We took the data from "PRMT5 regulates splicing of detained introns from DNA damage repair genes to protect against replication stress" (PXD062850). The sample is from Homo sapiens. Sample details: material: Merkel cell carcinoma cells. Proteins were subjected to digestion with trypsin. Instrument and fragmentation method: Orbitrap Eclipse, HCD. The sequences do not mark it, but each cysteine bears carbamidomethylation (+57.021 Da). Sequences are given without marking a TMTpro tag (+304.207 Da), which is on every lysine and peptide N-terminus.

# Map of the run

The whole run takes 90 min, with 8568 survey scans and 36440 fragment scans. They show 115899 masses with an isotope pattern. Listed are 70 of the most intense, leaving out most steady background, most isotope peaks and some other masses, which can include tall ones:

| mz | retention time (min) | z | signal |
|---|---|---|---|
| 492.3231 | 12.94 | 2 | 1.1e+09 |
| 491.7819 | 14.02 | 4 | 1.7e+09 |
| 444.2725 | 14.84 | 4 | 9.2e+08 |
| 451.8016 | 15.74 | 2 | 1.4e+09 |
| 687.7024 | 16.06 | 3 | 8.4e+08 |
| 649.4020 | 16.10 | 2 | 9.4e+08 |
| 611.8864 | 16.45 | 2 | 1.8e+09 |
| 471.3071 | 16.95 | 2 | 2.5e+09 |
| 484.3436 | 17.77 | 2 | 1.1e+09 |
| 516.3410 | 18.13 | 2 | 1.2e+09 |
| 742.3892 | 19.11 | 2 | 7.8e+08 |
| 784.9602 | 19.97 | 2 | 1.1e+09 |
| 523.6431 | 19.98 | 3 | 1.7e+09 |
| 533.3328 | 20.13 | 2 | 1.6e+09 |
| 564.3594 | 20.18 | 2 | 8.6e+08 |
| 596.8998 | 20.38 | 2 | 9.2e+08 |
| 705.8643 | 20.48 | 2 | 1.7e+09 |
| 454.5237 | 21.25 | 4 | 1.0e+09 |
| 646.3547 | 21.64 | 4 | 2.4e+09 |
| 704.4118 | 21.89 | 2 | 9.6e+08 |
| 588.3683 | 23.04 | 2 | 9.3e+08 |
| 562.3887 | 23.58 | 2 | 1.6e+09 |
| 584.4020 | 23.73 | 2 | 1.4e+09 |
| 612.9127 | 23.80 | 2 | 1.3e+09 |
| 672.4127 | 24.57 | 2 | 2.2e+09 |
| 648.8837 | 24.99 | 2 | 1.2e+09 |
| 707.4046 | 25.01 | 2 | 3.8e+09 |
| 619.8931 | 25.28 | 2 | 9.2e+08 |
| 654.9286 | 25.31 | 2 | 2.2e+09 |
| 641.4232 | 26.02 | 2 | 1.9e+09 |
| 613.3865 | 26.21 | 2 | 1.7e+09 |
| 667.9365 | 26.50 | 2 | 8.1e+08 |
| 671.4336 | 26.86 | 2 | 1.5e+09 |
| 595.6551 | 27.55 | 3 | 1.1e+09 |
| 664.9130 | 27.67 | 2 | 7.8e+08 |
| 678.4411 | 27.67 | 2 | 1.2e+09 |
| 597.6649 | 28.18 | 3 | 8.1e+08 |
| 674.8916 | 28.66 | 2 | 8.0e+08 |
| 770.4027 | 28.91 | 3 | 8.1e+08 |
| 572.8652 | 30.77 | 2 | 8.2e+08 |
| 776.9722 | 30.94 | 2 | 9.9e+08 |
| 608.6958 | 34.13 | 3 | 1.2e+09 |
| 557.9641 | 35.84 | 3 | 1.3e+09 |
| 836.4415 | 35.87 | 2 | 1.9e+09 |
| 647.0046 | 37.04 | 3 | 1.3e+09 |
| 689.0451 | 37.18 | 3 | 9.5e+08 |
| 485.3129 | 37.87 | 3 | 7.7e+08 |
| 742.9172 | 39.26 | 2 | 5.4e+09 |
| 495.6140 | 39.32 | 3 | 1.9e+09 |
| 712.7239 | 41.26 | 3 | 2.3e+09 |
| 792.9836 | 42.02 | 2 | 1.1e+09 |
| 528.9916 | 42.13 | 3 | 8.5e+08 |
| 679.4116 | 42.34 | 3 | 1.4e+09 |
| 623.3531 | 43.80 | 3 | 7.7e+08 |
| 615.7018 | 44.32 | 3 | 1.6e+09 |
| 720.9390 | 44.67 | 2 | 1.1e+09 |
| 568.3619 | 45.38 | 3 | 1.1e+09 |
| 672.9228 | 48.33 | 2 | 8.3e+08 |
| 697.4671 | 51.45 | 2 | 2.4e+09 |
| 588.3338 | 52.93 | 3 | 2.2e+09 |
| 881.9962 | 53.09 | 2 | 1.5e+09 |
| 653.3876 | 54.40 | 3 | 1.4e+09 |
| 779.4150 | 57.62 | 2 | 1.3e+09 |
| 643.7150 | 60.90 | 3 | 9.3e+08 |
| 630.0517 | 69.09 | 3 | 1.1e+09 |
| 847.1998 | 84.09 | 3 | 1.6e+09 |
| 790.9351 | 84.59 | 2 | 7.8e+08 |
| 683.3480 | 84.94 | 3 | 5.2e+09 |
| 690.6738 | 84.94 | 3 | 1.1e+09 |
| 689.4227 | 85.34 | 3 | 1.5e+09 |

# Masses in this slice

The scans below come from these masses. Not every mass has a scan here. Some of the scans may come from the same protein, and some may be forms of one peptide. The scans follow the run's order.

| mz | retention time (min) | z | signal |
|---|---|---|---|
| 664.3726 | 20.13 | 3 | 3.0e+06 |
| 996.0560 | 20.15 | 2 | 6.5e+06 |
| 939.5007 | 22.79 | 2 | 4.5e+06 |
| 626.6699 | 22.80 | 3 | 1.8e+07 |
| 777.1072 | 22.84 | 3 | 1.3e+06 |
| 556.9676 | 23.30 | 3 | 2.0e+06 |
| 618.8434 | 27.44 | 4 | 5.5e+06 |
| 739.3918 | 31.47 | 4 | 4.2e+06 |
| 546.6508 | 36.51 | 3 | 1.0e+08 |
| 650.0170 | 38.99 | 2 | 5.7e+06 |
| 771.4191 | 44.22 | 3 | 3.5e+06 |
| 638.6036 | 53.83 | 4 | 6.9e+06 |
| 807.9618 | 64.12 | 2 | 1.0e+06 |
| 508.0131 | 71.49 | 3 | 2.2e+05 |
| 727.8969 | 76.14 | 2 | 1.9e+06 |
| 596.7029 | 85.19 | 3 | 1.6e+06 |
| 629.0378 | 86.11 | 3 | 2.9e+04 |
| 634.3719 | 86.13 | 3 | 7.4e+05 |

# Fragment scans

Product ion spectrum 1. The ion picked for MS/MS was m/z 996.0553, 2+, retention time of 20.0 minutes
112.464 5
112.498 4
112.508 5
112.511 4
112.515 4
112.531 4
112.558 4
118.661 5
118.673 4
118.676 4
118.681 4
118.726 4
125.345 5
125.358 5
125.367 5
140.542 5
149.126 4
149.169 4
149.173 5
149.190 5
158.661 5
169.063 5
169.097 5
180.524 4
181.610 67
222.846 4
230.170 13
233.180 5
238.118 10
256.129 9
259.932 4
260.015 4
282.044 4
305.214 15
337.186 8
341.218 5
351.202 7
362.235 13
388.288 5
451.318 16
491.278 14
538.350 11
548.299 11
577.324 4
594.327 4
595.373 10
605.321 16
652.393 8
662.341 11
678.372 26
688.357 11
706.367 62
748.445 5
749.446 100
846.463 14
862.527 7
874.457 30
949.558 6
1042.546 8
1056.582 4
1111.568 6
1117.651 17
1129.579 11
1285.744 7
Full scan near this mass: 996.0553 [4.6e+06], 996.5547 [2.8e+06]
Best match: GEGGTPAPASLPGGSK (firm, 99%)
Protein: Zinc finger protein 385A (ZNF385A, Q96PM9)
Peaks accounted for:
112.464 5 none
112.498 4 none
112.508 5 none
112.511 4 none
112.515 4 none
112.531 4 none
112.558 4 none
118.661 5 none
118.673 4 none
118.676 4 none
118.681 4 none
118.726 4 none
125.345 5 none
125.358 5 none
125.367 5 none
140.542 5 none
149.126 4 none
149.169 4 none
149.173 5 none
149.190 5 none
158.661 5 none
169.063 5 none
169.097 5 int. PA
180.524 4 none
181.610 67 none
222.846 4 none
230.170 13 none
233.180 5 none
238.118 10 int. GTP-H2O
256.129 9 int. GTP
259.932 4 none
260.015 4 none
282.044 4 none
305.214 15 cleaved tag
337.186 8 int. PAPA
341.218 5 none
351.202 7 none
362.235 13 b1
388.288 5 none
451.318 16 y1
491.278 14 b2
538.350 11 y2
548.299 11 b3
577.324 4 a4
594.327 4 none
595.373 10 y3
605.321 16 b4
652.393 8 y4
662.341 11 none
678.372 26 a5
688.357 11 b5-H2O
706.367 62 b5
748.445 5 none
749.446 100 y5
846.463 14 a7
862.527 7 y6
874.457 30 b7
949.558 6 y7
1042.546 8 b9
1056.582 4 none
1111.568 6 b10-H2O
1117.651 17 y9
1129.579 11 b10
1285.744 7 y11

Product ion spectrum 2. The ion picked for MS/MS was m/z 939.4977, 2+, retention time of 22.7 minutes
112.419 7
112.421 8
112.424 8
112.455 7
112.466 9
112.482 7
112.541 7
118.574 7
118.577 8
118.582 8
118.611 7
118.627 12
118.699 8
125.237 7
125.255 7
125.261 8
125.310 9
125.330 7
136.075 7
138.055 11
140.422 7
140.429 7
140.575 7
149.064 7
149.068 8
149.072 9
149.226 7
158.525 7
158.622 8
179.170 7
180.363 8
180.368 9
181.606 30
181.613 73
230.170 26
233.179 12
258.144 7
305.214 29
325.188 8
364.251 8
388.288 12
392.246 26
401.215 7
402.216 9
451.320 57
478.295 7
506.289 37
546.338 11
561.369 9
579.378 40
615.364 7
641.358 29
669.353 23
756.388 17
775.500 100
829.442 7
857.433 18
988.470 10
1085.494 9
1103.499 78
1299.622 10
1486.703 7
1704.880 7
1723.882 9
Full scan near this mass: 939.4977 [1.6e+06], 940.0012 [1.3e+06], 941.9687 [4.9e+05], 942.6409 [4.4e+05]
Best match: SNYSTMDPVQK (firm, 99%)
Protein: Zinc finger protein 385A (ZNF385A, Q96PM9)
Peaks accounted for:
112.419 7 none
112.421 8 none
112.424 8 none
112.455 7 none
112.466 9 none
112.482 7 none
112.541 7 none
118.574 7 none
118.577 8 none
118.582 8 none
118.611 7 none
118.627 12 none
118.699 8 none
125.237 7 none
125.255 7 none
125.261 8 none
125.310 9 none
125.330 7 none
136.075 7 Y immonium
138.055 11 none
140.422 7 none
140.429 7 none
140.575 7 none
149.064 7 none
149.068 8 none
149.072 9 none
149.226 7 none
158.525 7 none
158.622 8 none
179.170 7 none
180.363 8 none
180.368 9 none
181.606 30 none
181.613 73 none
230.170 26 none
233.179 12 none
258.144 7 none
305.214 29 cleaved tag
325.188 8 int. PVQ
364.251 8 a1
388.288 12 none
392.246 26 b1
401.215 7 none
402.216 9 none
451.320 57 y1
478.295 7 a2
506.289 37 b2
546.338 11 none
561.369 9 y2-H2O
579.378 40 y2
615.364 7 none
641.358 29 a3
669.353 23 b3
756.388 17 b4
775.500 100 y4
829.442 7 a5
857.433 18 b5
988.470 10 b6
1085.494 9 b7-H2O
1103.499 78 b7
1299.622 10 b9
1486.703 7 none
1704.880 7 none
1723.882 9 none

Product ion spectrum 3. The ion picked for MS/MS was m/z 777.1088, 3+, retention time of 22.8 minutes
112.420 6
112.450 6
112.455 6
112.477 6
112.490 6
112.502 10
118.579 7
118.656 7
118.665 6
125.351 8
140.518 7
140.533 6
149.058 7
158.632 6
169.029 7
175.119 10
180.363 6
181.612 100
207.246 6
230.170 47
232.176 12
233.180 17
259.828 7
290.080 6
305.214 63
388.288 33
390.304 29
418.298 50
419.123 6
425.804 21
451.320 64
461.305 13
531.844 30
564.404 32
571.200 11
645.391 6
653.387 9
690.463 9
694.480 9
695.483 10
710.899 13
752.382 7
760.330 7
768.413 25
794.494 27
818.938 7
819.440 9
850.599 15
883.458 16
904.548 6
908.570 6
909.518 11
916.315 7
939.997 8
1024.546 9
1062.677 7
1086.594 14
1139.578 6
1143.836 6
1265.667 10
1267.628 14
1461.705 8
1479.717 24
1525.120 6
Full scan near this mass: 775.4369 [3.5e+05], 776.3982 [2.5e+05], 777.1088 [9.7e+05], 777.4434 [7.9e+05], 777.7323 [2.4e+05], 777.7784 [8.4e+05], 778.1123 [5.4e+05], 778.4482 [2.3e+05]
Best match: IKPDQDDDTEIK (firm, 99%)
Protein: Histone acetyltransferase KAT6B (KAT6B, Q8WYB5)
Peaks accounted for:
112.420 6 none
112.450 6 none
112.455 6 none
112.477 6 none
112.490 6 none
112.502 10 none
118.579 7 none
118.656 7 none
118.665 6 none
125.351 8 none
140.518 7 none
140.533 6 none
149.058 7 none
158.632 6 none
169.029 7 none
175.119 10 none
180.363 6 none
181.612 100 none
207.246 6 none
230.170 47 none
232.176 12 none
233.180 17 none
259.828 7 none
290.080 6 none
305.214 63 cleaved tag
388.288 33 none
390.304 29 a1
418.298 50 b1
419.123 6 none
425.804 21 b2^2
451.320 64 y1
461.305 13 none
531.844 30 b4^2
564.404 32 y2
571.200 11 int. PDQDD
645.391 6 int. KPD
653.387 9 b6^2
690.463 9 none
694.480 9 none
695.483 10 none
710.899 13 b7^2
752.382 7 none
760.330 7 none
768.413 25 b8^2
794.494 27 y4
818.938 7 b9^2
819.440 9 b9^2+i
850.599 15 b2
883.458 16 b10^2
904.548 6 none
908.570 6 none
909.518 11 y5
916.315 7 none
939.997 8 b11^2
1024.546 9 y6
1062.677 7 b4
1086.594 14 none
1139.578 6 y7
1143.836 6 none
1265.667 10 none
1267.628 14 y8
1461.705 8 y10-H2O
1479.717 24 y10
1525.120 6 none

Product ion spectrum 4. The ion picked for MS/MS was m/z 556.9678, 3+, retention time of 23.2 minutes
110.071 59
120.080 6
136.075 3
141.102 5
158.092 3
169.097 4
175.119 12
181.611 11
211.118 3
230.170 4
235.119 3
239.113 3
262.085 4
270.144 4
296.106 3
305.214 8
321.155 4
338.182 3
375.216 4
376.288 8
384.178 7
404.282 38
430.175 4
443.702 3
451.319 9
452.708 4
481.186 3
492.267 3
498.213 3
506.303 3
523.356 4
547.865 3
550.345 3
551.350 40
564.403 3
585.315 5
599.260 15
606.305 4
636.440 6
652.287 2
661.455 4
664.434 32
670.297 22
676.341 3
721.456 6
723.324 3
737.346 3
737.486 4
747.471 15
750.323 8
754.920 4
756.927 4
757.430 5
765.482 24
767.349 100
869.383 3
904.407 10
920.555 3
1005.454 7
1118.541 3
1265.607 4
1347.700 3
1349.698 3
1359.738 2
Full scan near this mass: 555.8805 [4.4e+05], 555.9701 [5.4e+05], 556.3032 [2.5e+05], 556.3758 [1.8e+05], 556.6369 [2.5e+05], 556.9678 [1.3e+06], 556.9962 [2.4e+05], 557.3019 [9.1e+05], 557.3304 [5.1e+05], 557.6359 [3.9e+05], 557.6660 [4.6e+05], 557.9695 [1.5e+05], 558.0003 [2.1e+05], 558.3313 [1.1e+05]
Best match: VFLTHPATCYR (firm, 99%)
Protein: von Willebrand factor A domain-containing protein 2 (VWA2, Q5GFL6)
Peaks accounted for:
110.071 59 H immonium
120.080 6 F immonium
136.075 3 Y immonium
141.102 5 int. PA-CO
158.092 3 y1-NH3
169.097 4 int. PA
175.119 12 y1
181.611 11 none
211.118 3 int. TH-CO
230.170 4 none
235.119 3 int. HP
239.113 3 int. TH
262.085 4 int. TC
270.144 4 int. PAT
296.106 3 none
305.214 8 cleaved tag
321.155 4 y2-NH3
338.182 3 y2
375.216 4 none
376.288 8 a1
384.178 7 y6^2
404.282 38 b1
430.175 4 int. PATC
443.702 3 y7-H2O^2
451.319 9 none
452.708 4 y7^2
481.186 3 y3-NH3
492.267 3 none
498.213 3 y3
506.303 3 none
523.356 4 a2
547.865 3 none
550.345 3 none
551.350 40 b2
564.403 3 none
585.315 5 none
599.260 15 y4
606.305 4 none
636.440 6 a3
652.287 2 y5-H2O
661.455 4 none
664.434 32 b3
670.297 22 y5
676.341 3 none
721.456 6 none
723.324 3 none
737.346 3 none
737.486 4 a4
747.471 15 b4-H2O
750.323 8 y6-NH3
754.920 4 none
756.927 4 none
757.430 5 none
765.482 24 b4
767.349 100 y6
869.383 3 none
904.407 10 y7
920.555 3 none
1005.454 7 y8
1118.541 3 y9
1265.607 4 y10
1347.700 3 none
1349.698 3 none
1359.738 2 none

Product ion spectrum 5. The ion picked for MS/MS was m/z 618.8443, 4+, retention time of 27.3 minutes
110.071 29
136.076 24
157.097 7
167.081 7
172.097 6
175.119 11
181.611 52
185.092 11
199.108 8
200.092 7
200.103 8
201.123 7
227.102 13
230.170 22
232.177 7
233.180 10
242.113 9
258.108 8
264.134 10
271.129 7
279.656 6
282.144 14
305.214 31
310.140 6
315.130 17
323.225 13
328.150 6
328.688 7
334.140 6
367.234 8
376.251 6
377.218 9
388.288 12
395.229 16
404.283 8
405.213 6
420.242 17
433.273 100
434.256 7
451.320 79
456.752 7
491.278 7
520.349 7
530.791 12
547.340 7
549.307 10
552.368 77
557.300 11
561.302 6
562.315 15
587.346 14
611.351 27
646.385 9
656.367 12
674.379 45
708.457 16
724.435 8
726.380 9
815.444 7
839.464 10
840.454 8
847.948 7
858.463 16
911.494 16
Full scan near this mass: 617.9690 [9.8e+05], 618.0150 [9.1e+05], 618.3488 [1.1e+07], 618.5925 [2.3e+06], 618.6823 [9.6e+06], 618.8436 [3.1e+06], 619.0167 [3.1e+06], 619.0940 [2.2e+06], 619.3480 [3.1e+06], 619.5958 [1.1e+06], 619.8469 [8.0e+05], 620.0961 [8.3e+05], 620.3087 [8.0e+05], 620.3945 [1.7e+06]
Best match: QPGSPSPPSIPETGQGVTK (good, 90%)
Protein: Zinc finger protein 385A (ZNF385A, Q96PM9)
Peaks accounted for:
110.071 29 none
136.076 24 none
157.097 7 none
167.081 7 none
172.097 6 none
175.119 11 none
181.611 52 none
185.092 11 none
199.108 8 none
200.092 7 none
200.103 8 none
201.123 7 none
227.102 13 none
230.170 22 none
232.177 7 none
233.180 10 none
242.113 9 int. PGS
258.108 8 none
264.134 10 int. PSP-H2O
271.129 7 none
279.656 6 none
282.144 14 int. PSP
305.214 31 cleaved tag
310.140 6 int. PET-H2O
315.130 17 none
323.225 13 none
328.150 6 int. PET
328.688 7 none
334.140 6 none
367.234 8 none
376.251 6 none
377.218 9 none
388.288 12 none
395.229 16 int. PPSI
404.283 8 none
405.213 6 none
420.242 17 none
433.273 100 b1
434.256 7 none
451.320 79 y1
456.752 7 none
491.278 7 none
520.349 7 none
530.791 12 none
547.340 7 none
549.307 10 none
552.368 77 y2
557.300 11 none
561.302 6 none
562.315 15 y8^2
587.346 14 b3
611.351 27 none
646.385 9 a4
656.367 12 b4-H2O
674.379 45 b4
708.457 16 y4
724.435 8 none
726.380 9 none
815.444 7 none
839.464 10 none
840.454 8 b6-H2O
847.948 7 none
858.463 16 b6
911.494 16 none

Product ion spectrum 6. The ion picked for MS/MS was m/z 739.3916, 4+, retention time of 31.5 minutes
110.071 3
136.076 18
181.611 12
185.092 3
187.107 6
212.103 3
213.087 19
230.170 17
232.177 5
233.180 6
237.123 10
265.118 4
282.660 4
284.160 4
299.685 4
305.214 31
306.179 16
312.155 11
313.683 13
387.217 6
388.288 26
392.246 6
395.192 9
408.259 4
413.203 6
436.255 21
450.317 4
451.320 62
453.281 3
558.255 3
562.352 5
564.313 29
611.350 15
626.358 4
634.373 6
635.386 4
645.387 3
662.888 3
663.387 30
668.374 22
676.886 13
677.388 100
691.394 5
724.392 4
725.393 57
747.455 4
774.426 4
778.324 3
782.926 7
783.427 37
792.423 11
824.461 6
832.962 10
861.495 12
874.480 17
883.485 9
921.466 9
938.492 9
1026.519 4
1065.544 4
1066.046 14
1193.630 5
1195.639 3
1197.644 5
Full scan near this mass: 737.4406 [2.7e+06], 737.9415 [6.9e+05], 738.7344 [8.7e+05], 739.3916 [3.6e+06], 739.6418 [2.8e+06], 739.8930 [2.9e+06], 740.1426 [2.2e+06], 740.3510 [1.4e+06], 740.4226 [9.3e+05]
Best match: MQVEEKPDVTYSDVGGCK (firm, 99%)
Protein: 26S proteasome regulatory subunit 7 (PSMC2, P35998)
Peaks accounted for:
110.071 3 none
136.076 18 Y immonium
181.611 12 none
185.092 3 int. PD-CO
187.107 6 none
212.103 3 none
213.087 19 int. PD
230.170 17 none
232.177 5 none
233.180 6 none
237.123 10 int. TY-CO
265.118 4 int. TY
282.660 4 none
284.160 4 none
299.685 4 none
305.214 31 cleaved tag
306.179 16 y2^2
312.155 11 int. PDV
313.683 13 none
387.217 6 none
388.288 26 none
392.246 6 none
395.192 9 none
408.259 4 a1
413.203 6 int. PDVT
436.255 21 b1
450.317 4 none
451.320 62 y1
453.281 3 none
558.255 3 none
562.352 5 int. EK
564.313 29 b2
611.350 15 y2
626.358 4 none
634.373 6 none
635.386 4 a3
645.387 3 int. KPD
662.888 3 none
663.387 30 b3
668.374 22 y3
676.886 13 none
677.388 100 b6^2
691.394 5 int. EEK
724.392 4 none
725.393 57 y4
747.455 4 none
774.426 4 int. EKPD
778.324 3 none
782.926 7 none
783.427 37 b8^2
792.423 11 b4
824.461 6 y5
832.962 10 b9^2
861.495 12 none
874.480 17 b10-H2O^2
883.485 9 b10^2
921.466 9 b5
938.492 9 none
1026.519 4 y7
1065.544 4 none
1066.046 14 b13^2
1193.630 5 none
1195.639 3 none
1197.644 5 none

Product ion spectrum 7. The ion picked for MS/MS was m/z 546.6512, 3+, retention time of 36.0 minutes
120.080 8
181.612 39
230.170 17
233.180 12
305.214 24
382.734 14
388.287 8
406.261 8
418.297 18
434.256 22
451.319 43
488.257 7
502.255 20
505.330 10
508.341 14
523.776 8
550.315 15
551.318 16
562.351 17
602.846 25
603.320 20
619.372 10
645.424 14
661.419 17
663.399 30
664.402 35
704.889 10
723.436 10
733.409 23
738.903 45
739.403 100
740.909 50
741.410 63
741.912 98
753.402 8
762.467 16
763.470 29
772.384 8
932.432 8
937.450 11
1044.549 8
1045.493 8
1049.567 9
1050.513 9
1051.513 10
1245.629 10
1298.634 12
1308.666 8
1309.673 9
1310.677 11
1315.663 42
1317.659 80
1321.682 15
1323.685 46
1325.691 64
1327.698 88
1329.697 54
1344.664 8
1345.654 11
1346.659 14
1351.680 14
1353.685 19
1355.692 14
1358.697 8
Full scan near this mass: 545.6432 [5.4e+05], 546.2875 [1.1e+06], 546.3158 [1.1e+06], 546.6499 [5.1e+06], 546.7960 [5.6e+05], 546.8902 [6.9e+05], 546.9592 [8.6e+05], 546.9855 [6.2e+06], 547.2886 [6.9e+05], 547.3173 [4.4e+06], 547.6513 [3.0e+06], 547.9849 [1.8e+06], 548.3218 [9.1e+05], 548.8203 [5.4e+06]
Best match: not identified

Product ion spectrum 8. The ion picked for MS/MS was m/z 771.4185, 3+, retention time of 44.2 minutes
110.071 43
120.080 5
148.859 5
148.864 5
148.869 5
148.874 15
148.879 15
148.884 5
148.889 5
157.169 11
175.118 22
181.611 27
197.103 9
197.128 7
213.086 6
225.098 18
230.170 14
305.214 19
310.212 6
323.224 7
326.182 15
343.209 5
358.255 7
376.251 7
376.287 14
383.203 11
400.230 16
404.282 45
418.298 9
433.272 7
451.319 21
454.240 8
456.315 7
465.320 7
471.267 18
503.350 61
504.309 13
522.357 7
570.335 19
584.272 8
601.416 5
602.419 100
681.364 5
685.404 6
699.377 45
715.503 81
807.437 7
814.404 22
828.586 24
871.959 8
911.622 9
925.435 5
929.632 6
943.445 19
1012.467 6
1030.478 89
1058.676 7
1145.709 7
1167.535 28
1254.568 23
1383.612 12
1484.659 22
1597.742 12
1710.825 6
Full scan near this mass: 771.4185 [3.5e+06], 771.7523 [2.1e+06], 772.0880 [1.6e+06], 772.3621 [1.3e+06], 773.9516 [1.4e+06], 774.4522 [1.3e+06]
Best match: VVVLLTESHSEDEVAGPAR (firm, 99%)
Protein: von Willebrand factor A domain-containing protein 2 (VWA2, Q5GFL6)
Peaks accounted for:
110.071 43 H immonium
120.080 5 none
148.859 5 none
148.864 5 none
148.869 5 none
148.874 15 none
148.879 15 none
148.884 5 none
148.889 5 none
157.169 11 none
175.118 22 y1
181.611 27 none
197.103 9 int. SH-CO
197.128 7 none
213.086 6 none
225.098 18 int. SH
230.170 14 none
305.214 19 cleaved tag
310.212 6 none
323.224 7 none
326.182 15 y3-NH3
343.209 5 y3
358.255 7 none
376.251 7 none
376.287 14 a1
383.203 11 y4-NH3
400.230 16 y4
404.282 45 b1
418.298 9 none
433.272 7 none
451.319 21 none
454.240 8 y5-NH3
456.315 7 none
465.320 7 none
471.267 18 y5
503.350 61 b2
504.309 13 none
522.357 7 none
570.335 19 y6
584.272 8 y11^2
601.416 5 none
602.419 100 b3
681.364 5 y7-H2O
685.404 6 b10^2
699.377 45 y7
715.503 81 b4
807.437 7 b12^2
814.404 22 y8
828.586 24 b5
871.959 8 b13^2
911.622 9 b6-H2O
925.435 5 y9-H2O
929.632 6 b6
943.445 19 y9
1012.467 6 y10-H2O
1030.478 89 y10
1058.676 7 b7
1145.709 7 b8
1167.535 28 y11
1254.568 23 y12
1383.612 12 y13
1484.659 22 y14
1597.742 12 y15
1710.825 6 y16

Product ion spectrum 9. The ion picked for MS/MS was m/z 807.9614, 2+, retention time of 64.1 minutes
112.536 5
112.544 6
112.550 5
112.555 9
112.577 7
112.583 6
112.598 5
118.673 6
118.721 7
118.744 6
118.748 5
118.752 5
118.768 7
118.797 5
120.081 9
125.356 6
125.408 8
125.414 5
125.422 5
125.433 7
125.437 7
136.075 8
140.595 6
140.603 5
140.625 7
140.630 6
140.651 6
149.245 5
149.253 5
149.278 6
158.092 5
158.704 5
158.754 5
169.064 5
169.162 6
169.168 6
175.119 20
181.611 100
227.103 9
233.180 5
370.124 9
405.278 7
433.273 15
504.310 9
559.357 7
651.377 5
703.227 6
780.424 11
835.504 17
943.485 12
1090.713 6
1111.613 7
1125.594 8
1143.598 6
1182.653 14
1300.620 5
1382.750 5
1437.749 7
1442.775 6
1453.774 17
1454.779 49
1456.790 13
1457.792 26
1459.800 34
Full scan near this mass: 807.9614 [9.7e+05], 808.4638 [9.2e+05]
Best match: QAFEYISIALR (firm, 99%)
Protein: Spastin (SPAST, Q9UBP0)
Peaks accounted for:
112.536 5 none
112.544 6 none
112.550 5 none
112.555 9 none
112.577 7 none
112.583 6 none
112.598 5 none
118.673 6 none
118.721 7 none
118.744 6 none
118.748 5 none
118.752 5 none
118.768 7 none
118.797 5 none
120.081 9 F immonium
125.356 6 none
125.408 8 none
125.414 5 none
125.422 5 none
125.433 7 none
125.437 7 none
136.075 8 Y immonium
140.595 6 none
140.603 5 none
140.625 7 none
140.630 6 none
140.651 6 none
149.245 5 none
149.253 5 none
149.278 6 none
158.092 5 y1-NH3
158.704 5 none
158.754 5 none
169.064 5 none
169.162 6 none
169.168 6 none
175.119 20 y1
181.611 100 none
227.103 9 none
233.180 5 none
370.124 9 none
405.278 7 a1
433.273 15 b1
504.310 9 b2
559.357 7 y5
651.377 5 b3
703.227 6 none
780.424 11 b4
835.504 17 y7
943.485 12 b5
1090.713 6 none
1111.613 7 y9
1125.594 8 b7-H2O
1143.598 6 b7
1182.653 14 y10
1300.620 5 none
1382.750 5 none
1437.749 7 none
1442.775 6 none
1453.774 17 none
1454.779 49 none
1456.790 13 none
1457.792 26 none
1459.800 34 none

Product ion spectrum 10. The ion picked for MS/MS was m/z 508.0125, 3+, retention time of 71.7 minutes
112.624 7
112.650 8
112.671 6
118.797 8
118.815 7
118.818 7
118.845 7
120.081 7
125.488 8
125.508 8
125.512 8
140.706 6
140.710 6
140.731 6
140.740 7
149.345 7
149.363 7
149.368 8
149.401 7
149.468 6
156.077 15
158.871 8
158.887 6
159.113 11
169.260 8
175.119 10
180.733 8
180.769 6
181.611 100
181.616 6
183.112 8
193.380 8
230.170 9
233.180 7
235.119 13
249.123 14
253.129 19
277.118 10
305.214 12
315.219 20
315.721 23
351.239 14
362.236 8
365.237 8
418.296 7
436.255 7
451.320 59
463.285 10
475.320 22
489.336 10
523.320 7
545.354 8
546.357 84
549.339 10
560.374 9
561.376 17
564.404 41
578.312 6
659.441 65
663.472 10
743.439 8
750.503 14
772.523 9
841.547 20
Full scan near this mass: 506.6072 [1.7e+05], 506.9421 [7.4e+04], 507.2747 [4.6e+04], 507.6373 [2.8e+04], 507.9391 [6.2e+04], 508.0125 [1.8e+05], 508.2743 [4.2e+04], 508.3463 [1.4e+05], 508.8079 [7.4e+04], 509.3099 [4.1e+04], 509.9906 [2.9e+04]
Best match: GLAILSVIK (firm, 99%)
Protein: SH3 domain-containing YSC84-like protein 1 (SH3YL1, Q96HL8)
Peaks accounted for:
112.624 7 none
112.650 8 none
112.671 6 none
118.797 8 none
118.815 7 none
118.818 7 none
118.845 7 none
120.081 7 none
125.488 8 none
125.508 8 none
125.512 8 none
140.706 6 none
140.710 6 none
140.731 6 none
140.740 7 none
149.345 7 none
149.363 7 none
149.368 8 none
149.401 7 none
149.468 6 none
156.077 15 none
158.871 8 none
158.887 6 none
159.113 11 none
169.260 8 none
175.119 10 none
180.733 8 none
180.769 6 none
181.611 100 none
181.616 6 none
183.112 8 none
193.380 8 none
230.170 9 none
233.180 7 none
235.119 13 none
249.123 14 none
253.129 19 none
277.118 10 none
305.214 12 cleaved tag
315.219 20 none
315.721 23 none
351.239 14 none
362.236 8 b1
365.237 8 none
418.296 7 none
436.255 7 none
451.320 59 y1
463.285 10 none
475.320 22 b2
489.336 10 none
523.320 7 none
545.354 8 none
546.357 84 b3
549.339 10 none
560.374 9 none
561.376 17 none
564.404 41 y2
578.312 6 none
659.441 65 b4
663.472 10 y3
743.439 8 none
750.503 14 y4
772.523 9 b5
841.547 20 b6-H2O

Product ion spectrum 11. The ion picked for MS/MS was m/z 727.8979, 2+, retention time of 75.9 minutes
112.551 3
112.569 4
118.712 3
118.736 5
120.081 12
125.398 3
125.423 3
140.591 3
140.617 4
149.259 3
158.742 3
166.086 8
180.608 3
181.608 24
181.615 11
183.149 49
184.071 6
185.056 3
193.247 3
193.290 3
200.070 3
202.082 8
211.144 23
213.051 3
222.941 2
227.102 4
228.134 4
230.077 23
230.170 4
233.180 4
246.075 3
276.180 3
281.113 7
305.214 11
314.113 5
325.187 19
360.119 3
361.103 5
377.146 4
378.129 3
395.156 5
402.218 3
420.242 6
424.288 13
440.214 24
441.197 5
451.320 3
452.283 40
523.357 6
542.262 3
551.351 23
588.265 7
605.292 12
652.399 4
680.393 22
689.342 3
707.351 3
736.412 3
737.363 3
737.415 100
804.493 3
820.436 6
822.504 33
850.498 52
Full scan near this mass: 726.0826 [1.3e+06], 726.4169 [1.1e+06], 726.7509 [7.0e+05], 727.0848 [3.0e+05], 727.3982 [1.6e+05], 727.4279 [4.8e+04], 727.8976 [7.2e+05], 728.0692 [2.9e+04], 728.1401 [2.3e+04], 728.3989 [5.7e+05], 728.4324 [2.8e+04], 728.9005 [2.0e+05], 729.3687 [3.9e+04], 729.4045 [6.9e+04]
Best match: FVEGLPINDF (firm, 99%)
Protein: Malate dehydrogenase, cytoplasmic (MDH1, P40925)
Peaks accounted for:
112.551 3 none
112.569 4 none
118.712 3 none
118.736 5 none
120.081 12 F immonium
125.398 3 none
125.423 3 none
140.591 3 none
140.617 4 none
149.259 3 none
158.742 3 none
166.086 8 y1
180.608 3 none
181.608 24 none
181.615 11 none
183.149 49 int. LP-CO
184.071 6 none
185.056 3 none
193.247 3 none
193.290 3 none
200.070 3 none
202.082 8 int. ND-CO
211.144 23 int. LP
213.051 3 none
222.941 2 none
227.102 4 none
228.134 4 int. IN
230.077 23 int. ND
230.170 4 none
233.180 4 none
246.075 3 none
276.180 3 none
281.113 7 y2
305.214 11 cleaved tag
314.113 5 none
325.187 19 int. PIN
360.119 3 none
361.103 5 none
377.146 4 y3-H2O
378.129 3 y3-NH3
395.156 5 y3
402.218 3 none
420.242 6 none
424.288 13 a1
440.214 24 int. PIND
441.197 5 none
451.320 3 none
452.283 40 b1
523.357 6 a2
542.262 3 none
551.351 23 b2
588.265 7 y5-NH3
605.292 12 y5
652.399 4 a3
680.393 22 b3
689.342 3 none
707.351 3 none
736.412 3 none
737.363 3 none
737.415 100 b4
804.493 3 none
820.436 6 none
822.504 33 a5
850.498 52 b5

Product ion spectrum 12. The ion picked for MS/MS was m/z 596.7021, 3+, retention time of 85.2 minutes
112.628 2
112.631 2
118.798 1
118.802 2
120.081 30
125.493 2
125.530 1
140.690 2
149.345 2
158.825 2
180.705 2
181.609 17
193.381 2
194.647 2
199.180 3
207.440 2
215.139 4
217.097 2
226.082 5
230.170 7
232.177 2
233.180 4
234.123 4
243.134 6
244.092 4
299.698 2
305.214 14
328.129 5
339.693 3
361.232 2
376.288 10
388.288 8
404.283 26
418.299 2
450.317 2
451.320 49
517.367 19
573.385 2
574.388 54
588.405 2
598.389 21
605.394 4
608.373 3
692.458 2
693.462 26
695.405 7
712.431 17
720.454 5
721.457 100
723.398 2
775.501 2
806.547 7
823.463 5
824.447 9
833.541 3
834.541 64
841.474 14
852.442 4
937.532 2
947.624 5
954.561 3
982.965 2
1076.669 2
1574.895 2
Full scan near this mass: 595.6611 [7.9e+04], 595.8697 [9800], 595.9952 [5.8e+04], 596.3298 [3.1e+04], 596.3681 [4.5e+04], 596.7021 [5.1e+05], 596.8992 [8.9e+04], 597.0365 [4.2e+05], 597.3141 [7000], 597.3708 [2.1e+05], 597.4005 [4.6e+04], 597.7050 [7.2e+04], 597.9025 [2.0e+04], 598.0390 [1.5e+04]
Best match: VLGFLIENFK (firm, 99%)
Protein: Vam6/Vps39-like protein (VPS39, Q96JC1)
Peaks accounted for:
112.628 2 none
112.631 2 none
118.798 1 none
118.802 2 none
120.081 30 F immonium
125.493 2 none
125.530 1 none
140.690 2 none
149.345 2 none
158.825 2 none
180.705 2 none
181.609 17 none
193.381 2 none
194.647 2 none
199.180 3 none
207.440 2 none
215.139 4 int. IE-CO
217.097 2 none
226.082 5 int. EN-H2O
230.170 7 none
232.177 2 none
233.180 4 none
234.123 4 none
243.134 6 int. IE
244.092 4 int. EN
299.698 2 y2^2
305.214 14 cleaved tag
328.129 5 none
339.693 3 none
361.232 2 none
376.288 10 a1
388.288 8 none
404.283 26 b1
418.299 2 none
450.317 2 none
451.320 49 y1
517.367 19 b2
573.385 2 none
574.388 54 b3
588.405 2 none
598.389 21 y2
605.394 4 none
608.373 3 none
692.458 2 none
693.462 26 a4
695.405 7 y3-NH3
712.431 17 y3
720.454 5 none
721.457 100 b4
723.398 2 none
775.501 2 none
806.547 7 a5
823.463 5 y4-H2O
824.447 9 y4-NH3
833.541 3 none
834.541 64 b5
841.474 14 y4
852.442 4 none
937.532 2 y5-NH3
947.624 5 b6
954.561 3 y5
982.965 2 none
1076.669 2 b7
1574.895 2 none

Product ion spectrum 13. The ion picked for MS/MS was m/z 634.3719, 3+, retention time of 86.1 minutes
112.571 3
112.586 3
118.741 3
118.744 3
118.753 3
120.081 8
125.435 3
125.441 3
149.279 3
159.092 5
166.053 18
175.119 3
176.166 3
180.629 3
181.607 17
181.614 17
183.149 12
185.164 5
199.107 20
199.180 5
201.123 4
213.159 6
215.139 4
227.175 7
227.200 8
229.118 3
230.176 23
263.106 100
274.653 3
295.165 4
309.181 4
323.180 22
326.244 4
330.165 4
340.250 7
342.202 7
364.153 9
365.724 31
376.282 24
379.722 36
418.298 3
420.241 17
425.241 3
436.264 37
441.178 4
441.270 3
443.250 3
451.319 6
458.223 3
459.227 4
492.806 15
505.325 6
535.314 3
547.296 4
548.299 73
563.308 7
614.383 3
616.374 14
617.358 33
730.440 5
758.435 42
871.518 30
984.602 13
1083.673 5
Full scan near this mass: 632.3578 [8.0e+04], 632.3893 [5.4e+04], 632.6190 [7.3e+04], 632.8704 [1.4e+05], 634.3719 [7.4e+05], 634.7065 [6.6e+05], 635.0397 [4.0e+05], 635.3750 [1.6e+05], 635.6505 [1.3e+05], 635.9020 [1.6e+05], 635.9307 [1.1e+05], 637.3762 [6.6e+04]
Best match: DQPIILVLLDITPM[Oxidation] (firm, 99%)
Protein: Malate dehydrogenase, cytoplasmic (MDH1, P40925)
Peaks accounted for:
112.571 3 none
112.586 3 none
118.741 3 none
118.744 3 none
118.753 3 none
120.081 8 none
125.435 3 none
125.441 3 none
149.279 3 none
159.092 5 none
166.053 18 y1
175.119 3 none
176.166 3 none
180.629 3 none
181.607 17 none
181.614 17 none
183.149 12 none
185.164 5 int. LV-CO
199.107 20 y2-CH4SO
199.180 5 int. II-CO
201.123 4 int. LD-CO
213.159 6 int. LV
215.139 4 int. IT
227.175 7 int. II
227.200 8 none
229.118 3 int. LD
230.176 23 none
263.106 100 y2
274.653 3 none
295.165 4 none
309.181 4 none
323.180 22 none
326.244 4 int. ILV
330.165 4 int. DIT
340.250 7 none
342.202 7 int. LLD
364.153 9 y3
365.724 31 none
376.282 24 none
379.722 36 none
418.298 3 none
420.241 17 b1
425.241 3 none
436.264 37 none
441.178 4 none
441.270 3 int. VLLD
443.250 3 int. LDIT
451.319 6 none
458.223 3 none
459.227 4 y4-H2O
492.806 15 none
505.325 6 none
535.314 3 none
547.296 4 none
548.299 73 b2
563.308 7 none
614.383 3 none
616.374 14 none
617.358 33 a3
730.440 5 a4
758.435 42 b4
871.518 30 b5
984.602 13 b6
1083.673 5 b7

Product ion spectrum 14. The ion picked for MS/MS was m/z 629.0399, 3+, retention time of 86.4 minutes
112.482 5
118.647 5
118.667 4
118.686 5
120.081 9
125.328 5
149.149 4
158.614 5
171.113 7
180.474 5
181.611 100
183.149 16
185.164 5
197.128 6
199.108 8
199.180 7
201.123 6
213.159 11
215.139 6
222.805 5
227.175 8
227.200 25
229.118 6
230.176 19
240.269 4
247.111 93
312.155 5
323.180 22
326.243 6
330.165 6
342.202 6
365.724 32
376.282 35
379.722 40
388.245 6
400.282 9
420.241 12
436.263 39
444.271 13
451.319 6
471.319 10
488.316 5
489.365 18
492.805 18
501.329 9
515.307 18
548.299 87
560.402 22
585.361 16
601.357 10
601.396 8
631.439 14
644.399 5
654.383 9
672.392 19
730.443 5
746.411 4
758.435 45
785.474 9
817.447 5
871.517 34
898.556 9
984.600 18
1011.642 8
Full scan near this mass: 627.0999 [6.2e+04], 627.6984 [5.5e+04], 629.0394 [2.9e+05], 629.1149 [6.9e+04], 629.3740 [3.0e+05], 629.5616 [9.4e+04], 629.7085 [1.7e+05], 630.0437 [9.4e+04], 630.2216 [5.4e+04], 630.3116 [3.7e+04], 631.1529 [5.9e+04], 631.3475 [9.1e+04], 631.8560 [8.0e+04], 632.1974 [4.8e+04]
Relative to scan 13, the neutral mass is about 16.00 Da lighter. Recurring here: scan 13's b1, b2, b4, b5 and b6. Moved by the same mass: scan 13's y2 to 247.111.
Best match: DQPIILVLLDITPM (good, 90%)
Protein: Malate dehydrogenase, cytoplasmic (MDH1, P40925)
Peaks accounted for:
112.482 5 none
118.647 5 none
118.667 4 none
118.686 5 none
120.081 9 none
125.328 5 none
149.149 4 none
158.614 5 none
171.113 7 none
180.474 5 none
181.611 100 none
183.149 16 none
185.164 5 none
197.128 6 none
199.108 8 none
199.180 7 none
201.123 6 none
213.159 11 none
215.139 6 none
222.805 5 none
227.175 8 none
227.200 25 none
229.118 6 none
230.176 19 none
240.269 4 none
247.111 93 y2
312.155 5 int. DIT-H2O
323.180 22 none
326.243 6 int. ILV
330.165 6 int. DIT
342.202 6 int. LLD
365.724 32 none
376.282 35 none
379.722 40 none
388.245 6 none
400.282 9 none
420.241 12 b1
436.263 39 none
444.271 13 none
451.319 6 none
471.319 10 none
488.316 5 none
489.365 18 none
492.805 18 none
501.329 9 none
515.307 18 none
548.299 87 b2
560.402 22 none
585.361 16 none
601.357 10 none
601.396 8 none
631.439 14 none
644.399 5 none
654.383 9 none
672.392 19 none
730.443 5 a4
746.411 4 none
758.435 45 b4
785.474 9 none
817.447 5 none
871.517 34 b5
898.556 9 none
984.600 18 b6
1011.642 8 none

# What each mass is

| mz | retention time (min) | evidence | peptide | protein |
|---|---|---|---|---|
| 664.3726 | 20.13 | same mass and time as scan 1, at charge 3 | GEGGTPAPASLPGGSK | ZNF385A |
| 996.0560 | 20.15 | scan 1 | GEGGTPAPASLPGGSK | ZNF385A |
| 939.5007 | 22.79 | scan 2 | SNYSTMDPVQK | ZNF385A |
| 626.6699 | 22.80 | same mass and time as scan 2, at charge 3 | SNYSTMDPVQK | ZNF385A |
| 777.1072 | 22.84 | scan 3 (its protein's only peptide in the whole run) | IKPDQDDDTEIK | KAT6B (rests on one peptide) |
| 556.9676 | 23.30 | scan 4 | VFLTHPATCYR | VWA2 |
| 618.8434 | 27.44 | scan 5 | QPGSPSPPSIPETGQGVTK | ZNF385A |
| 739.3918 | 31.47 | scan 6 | MQVEEKPDVTYSDVGGCK | PSMC2 |
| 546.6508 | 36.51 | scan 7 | unassigned | - |
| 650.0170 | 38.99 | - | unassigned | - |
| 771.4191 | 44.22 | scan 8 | VVVLLTESHSEDEVAGPAR | VWA2 |
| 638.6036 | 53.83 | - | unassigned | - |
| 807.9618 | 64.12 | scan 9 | QAFEYISIALR | SPAST |
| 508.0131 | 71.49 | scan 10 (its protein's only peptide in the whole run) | GLAILSVIK | SH3YL1 (rests on one peptide) |
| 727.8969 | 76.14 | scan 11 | FVEGLPINDF | MDH1 |
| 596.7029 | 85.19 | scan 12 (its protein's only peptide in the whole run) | VLGFLIENFK | VPS39 (rests on one peptide) |
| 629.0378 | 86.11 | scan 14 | DQPIILVLLDITPM | MDH1 |
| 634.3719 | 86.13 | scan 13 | DQPIILVLLDITPM[Oxidation] | MDH1 |

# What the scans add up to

- Scans 1, 2 and 5: 3 peptides of Zinc finger protein 385A (ZNF385A, Q96PM9). These scans cover residues 45-55 and 157-191 of its 386 residues.
- Scans 4 and 8: 2 peptides of von Willebrand factor A domain-containing protein 2 (VWA2, Q5GFL6). These scans cover residues 282-292 and 448-466 of its 755 residues.
- Scans 11, 13 and 14: 2 peptides of Malate dehydrogenase, cytoplasmic (MDH1, P40925). These scans cover residues 33-46 and 299-308 of its 334 residues.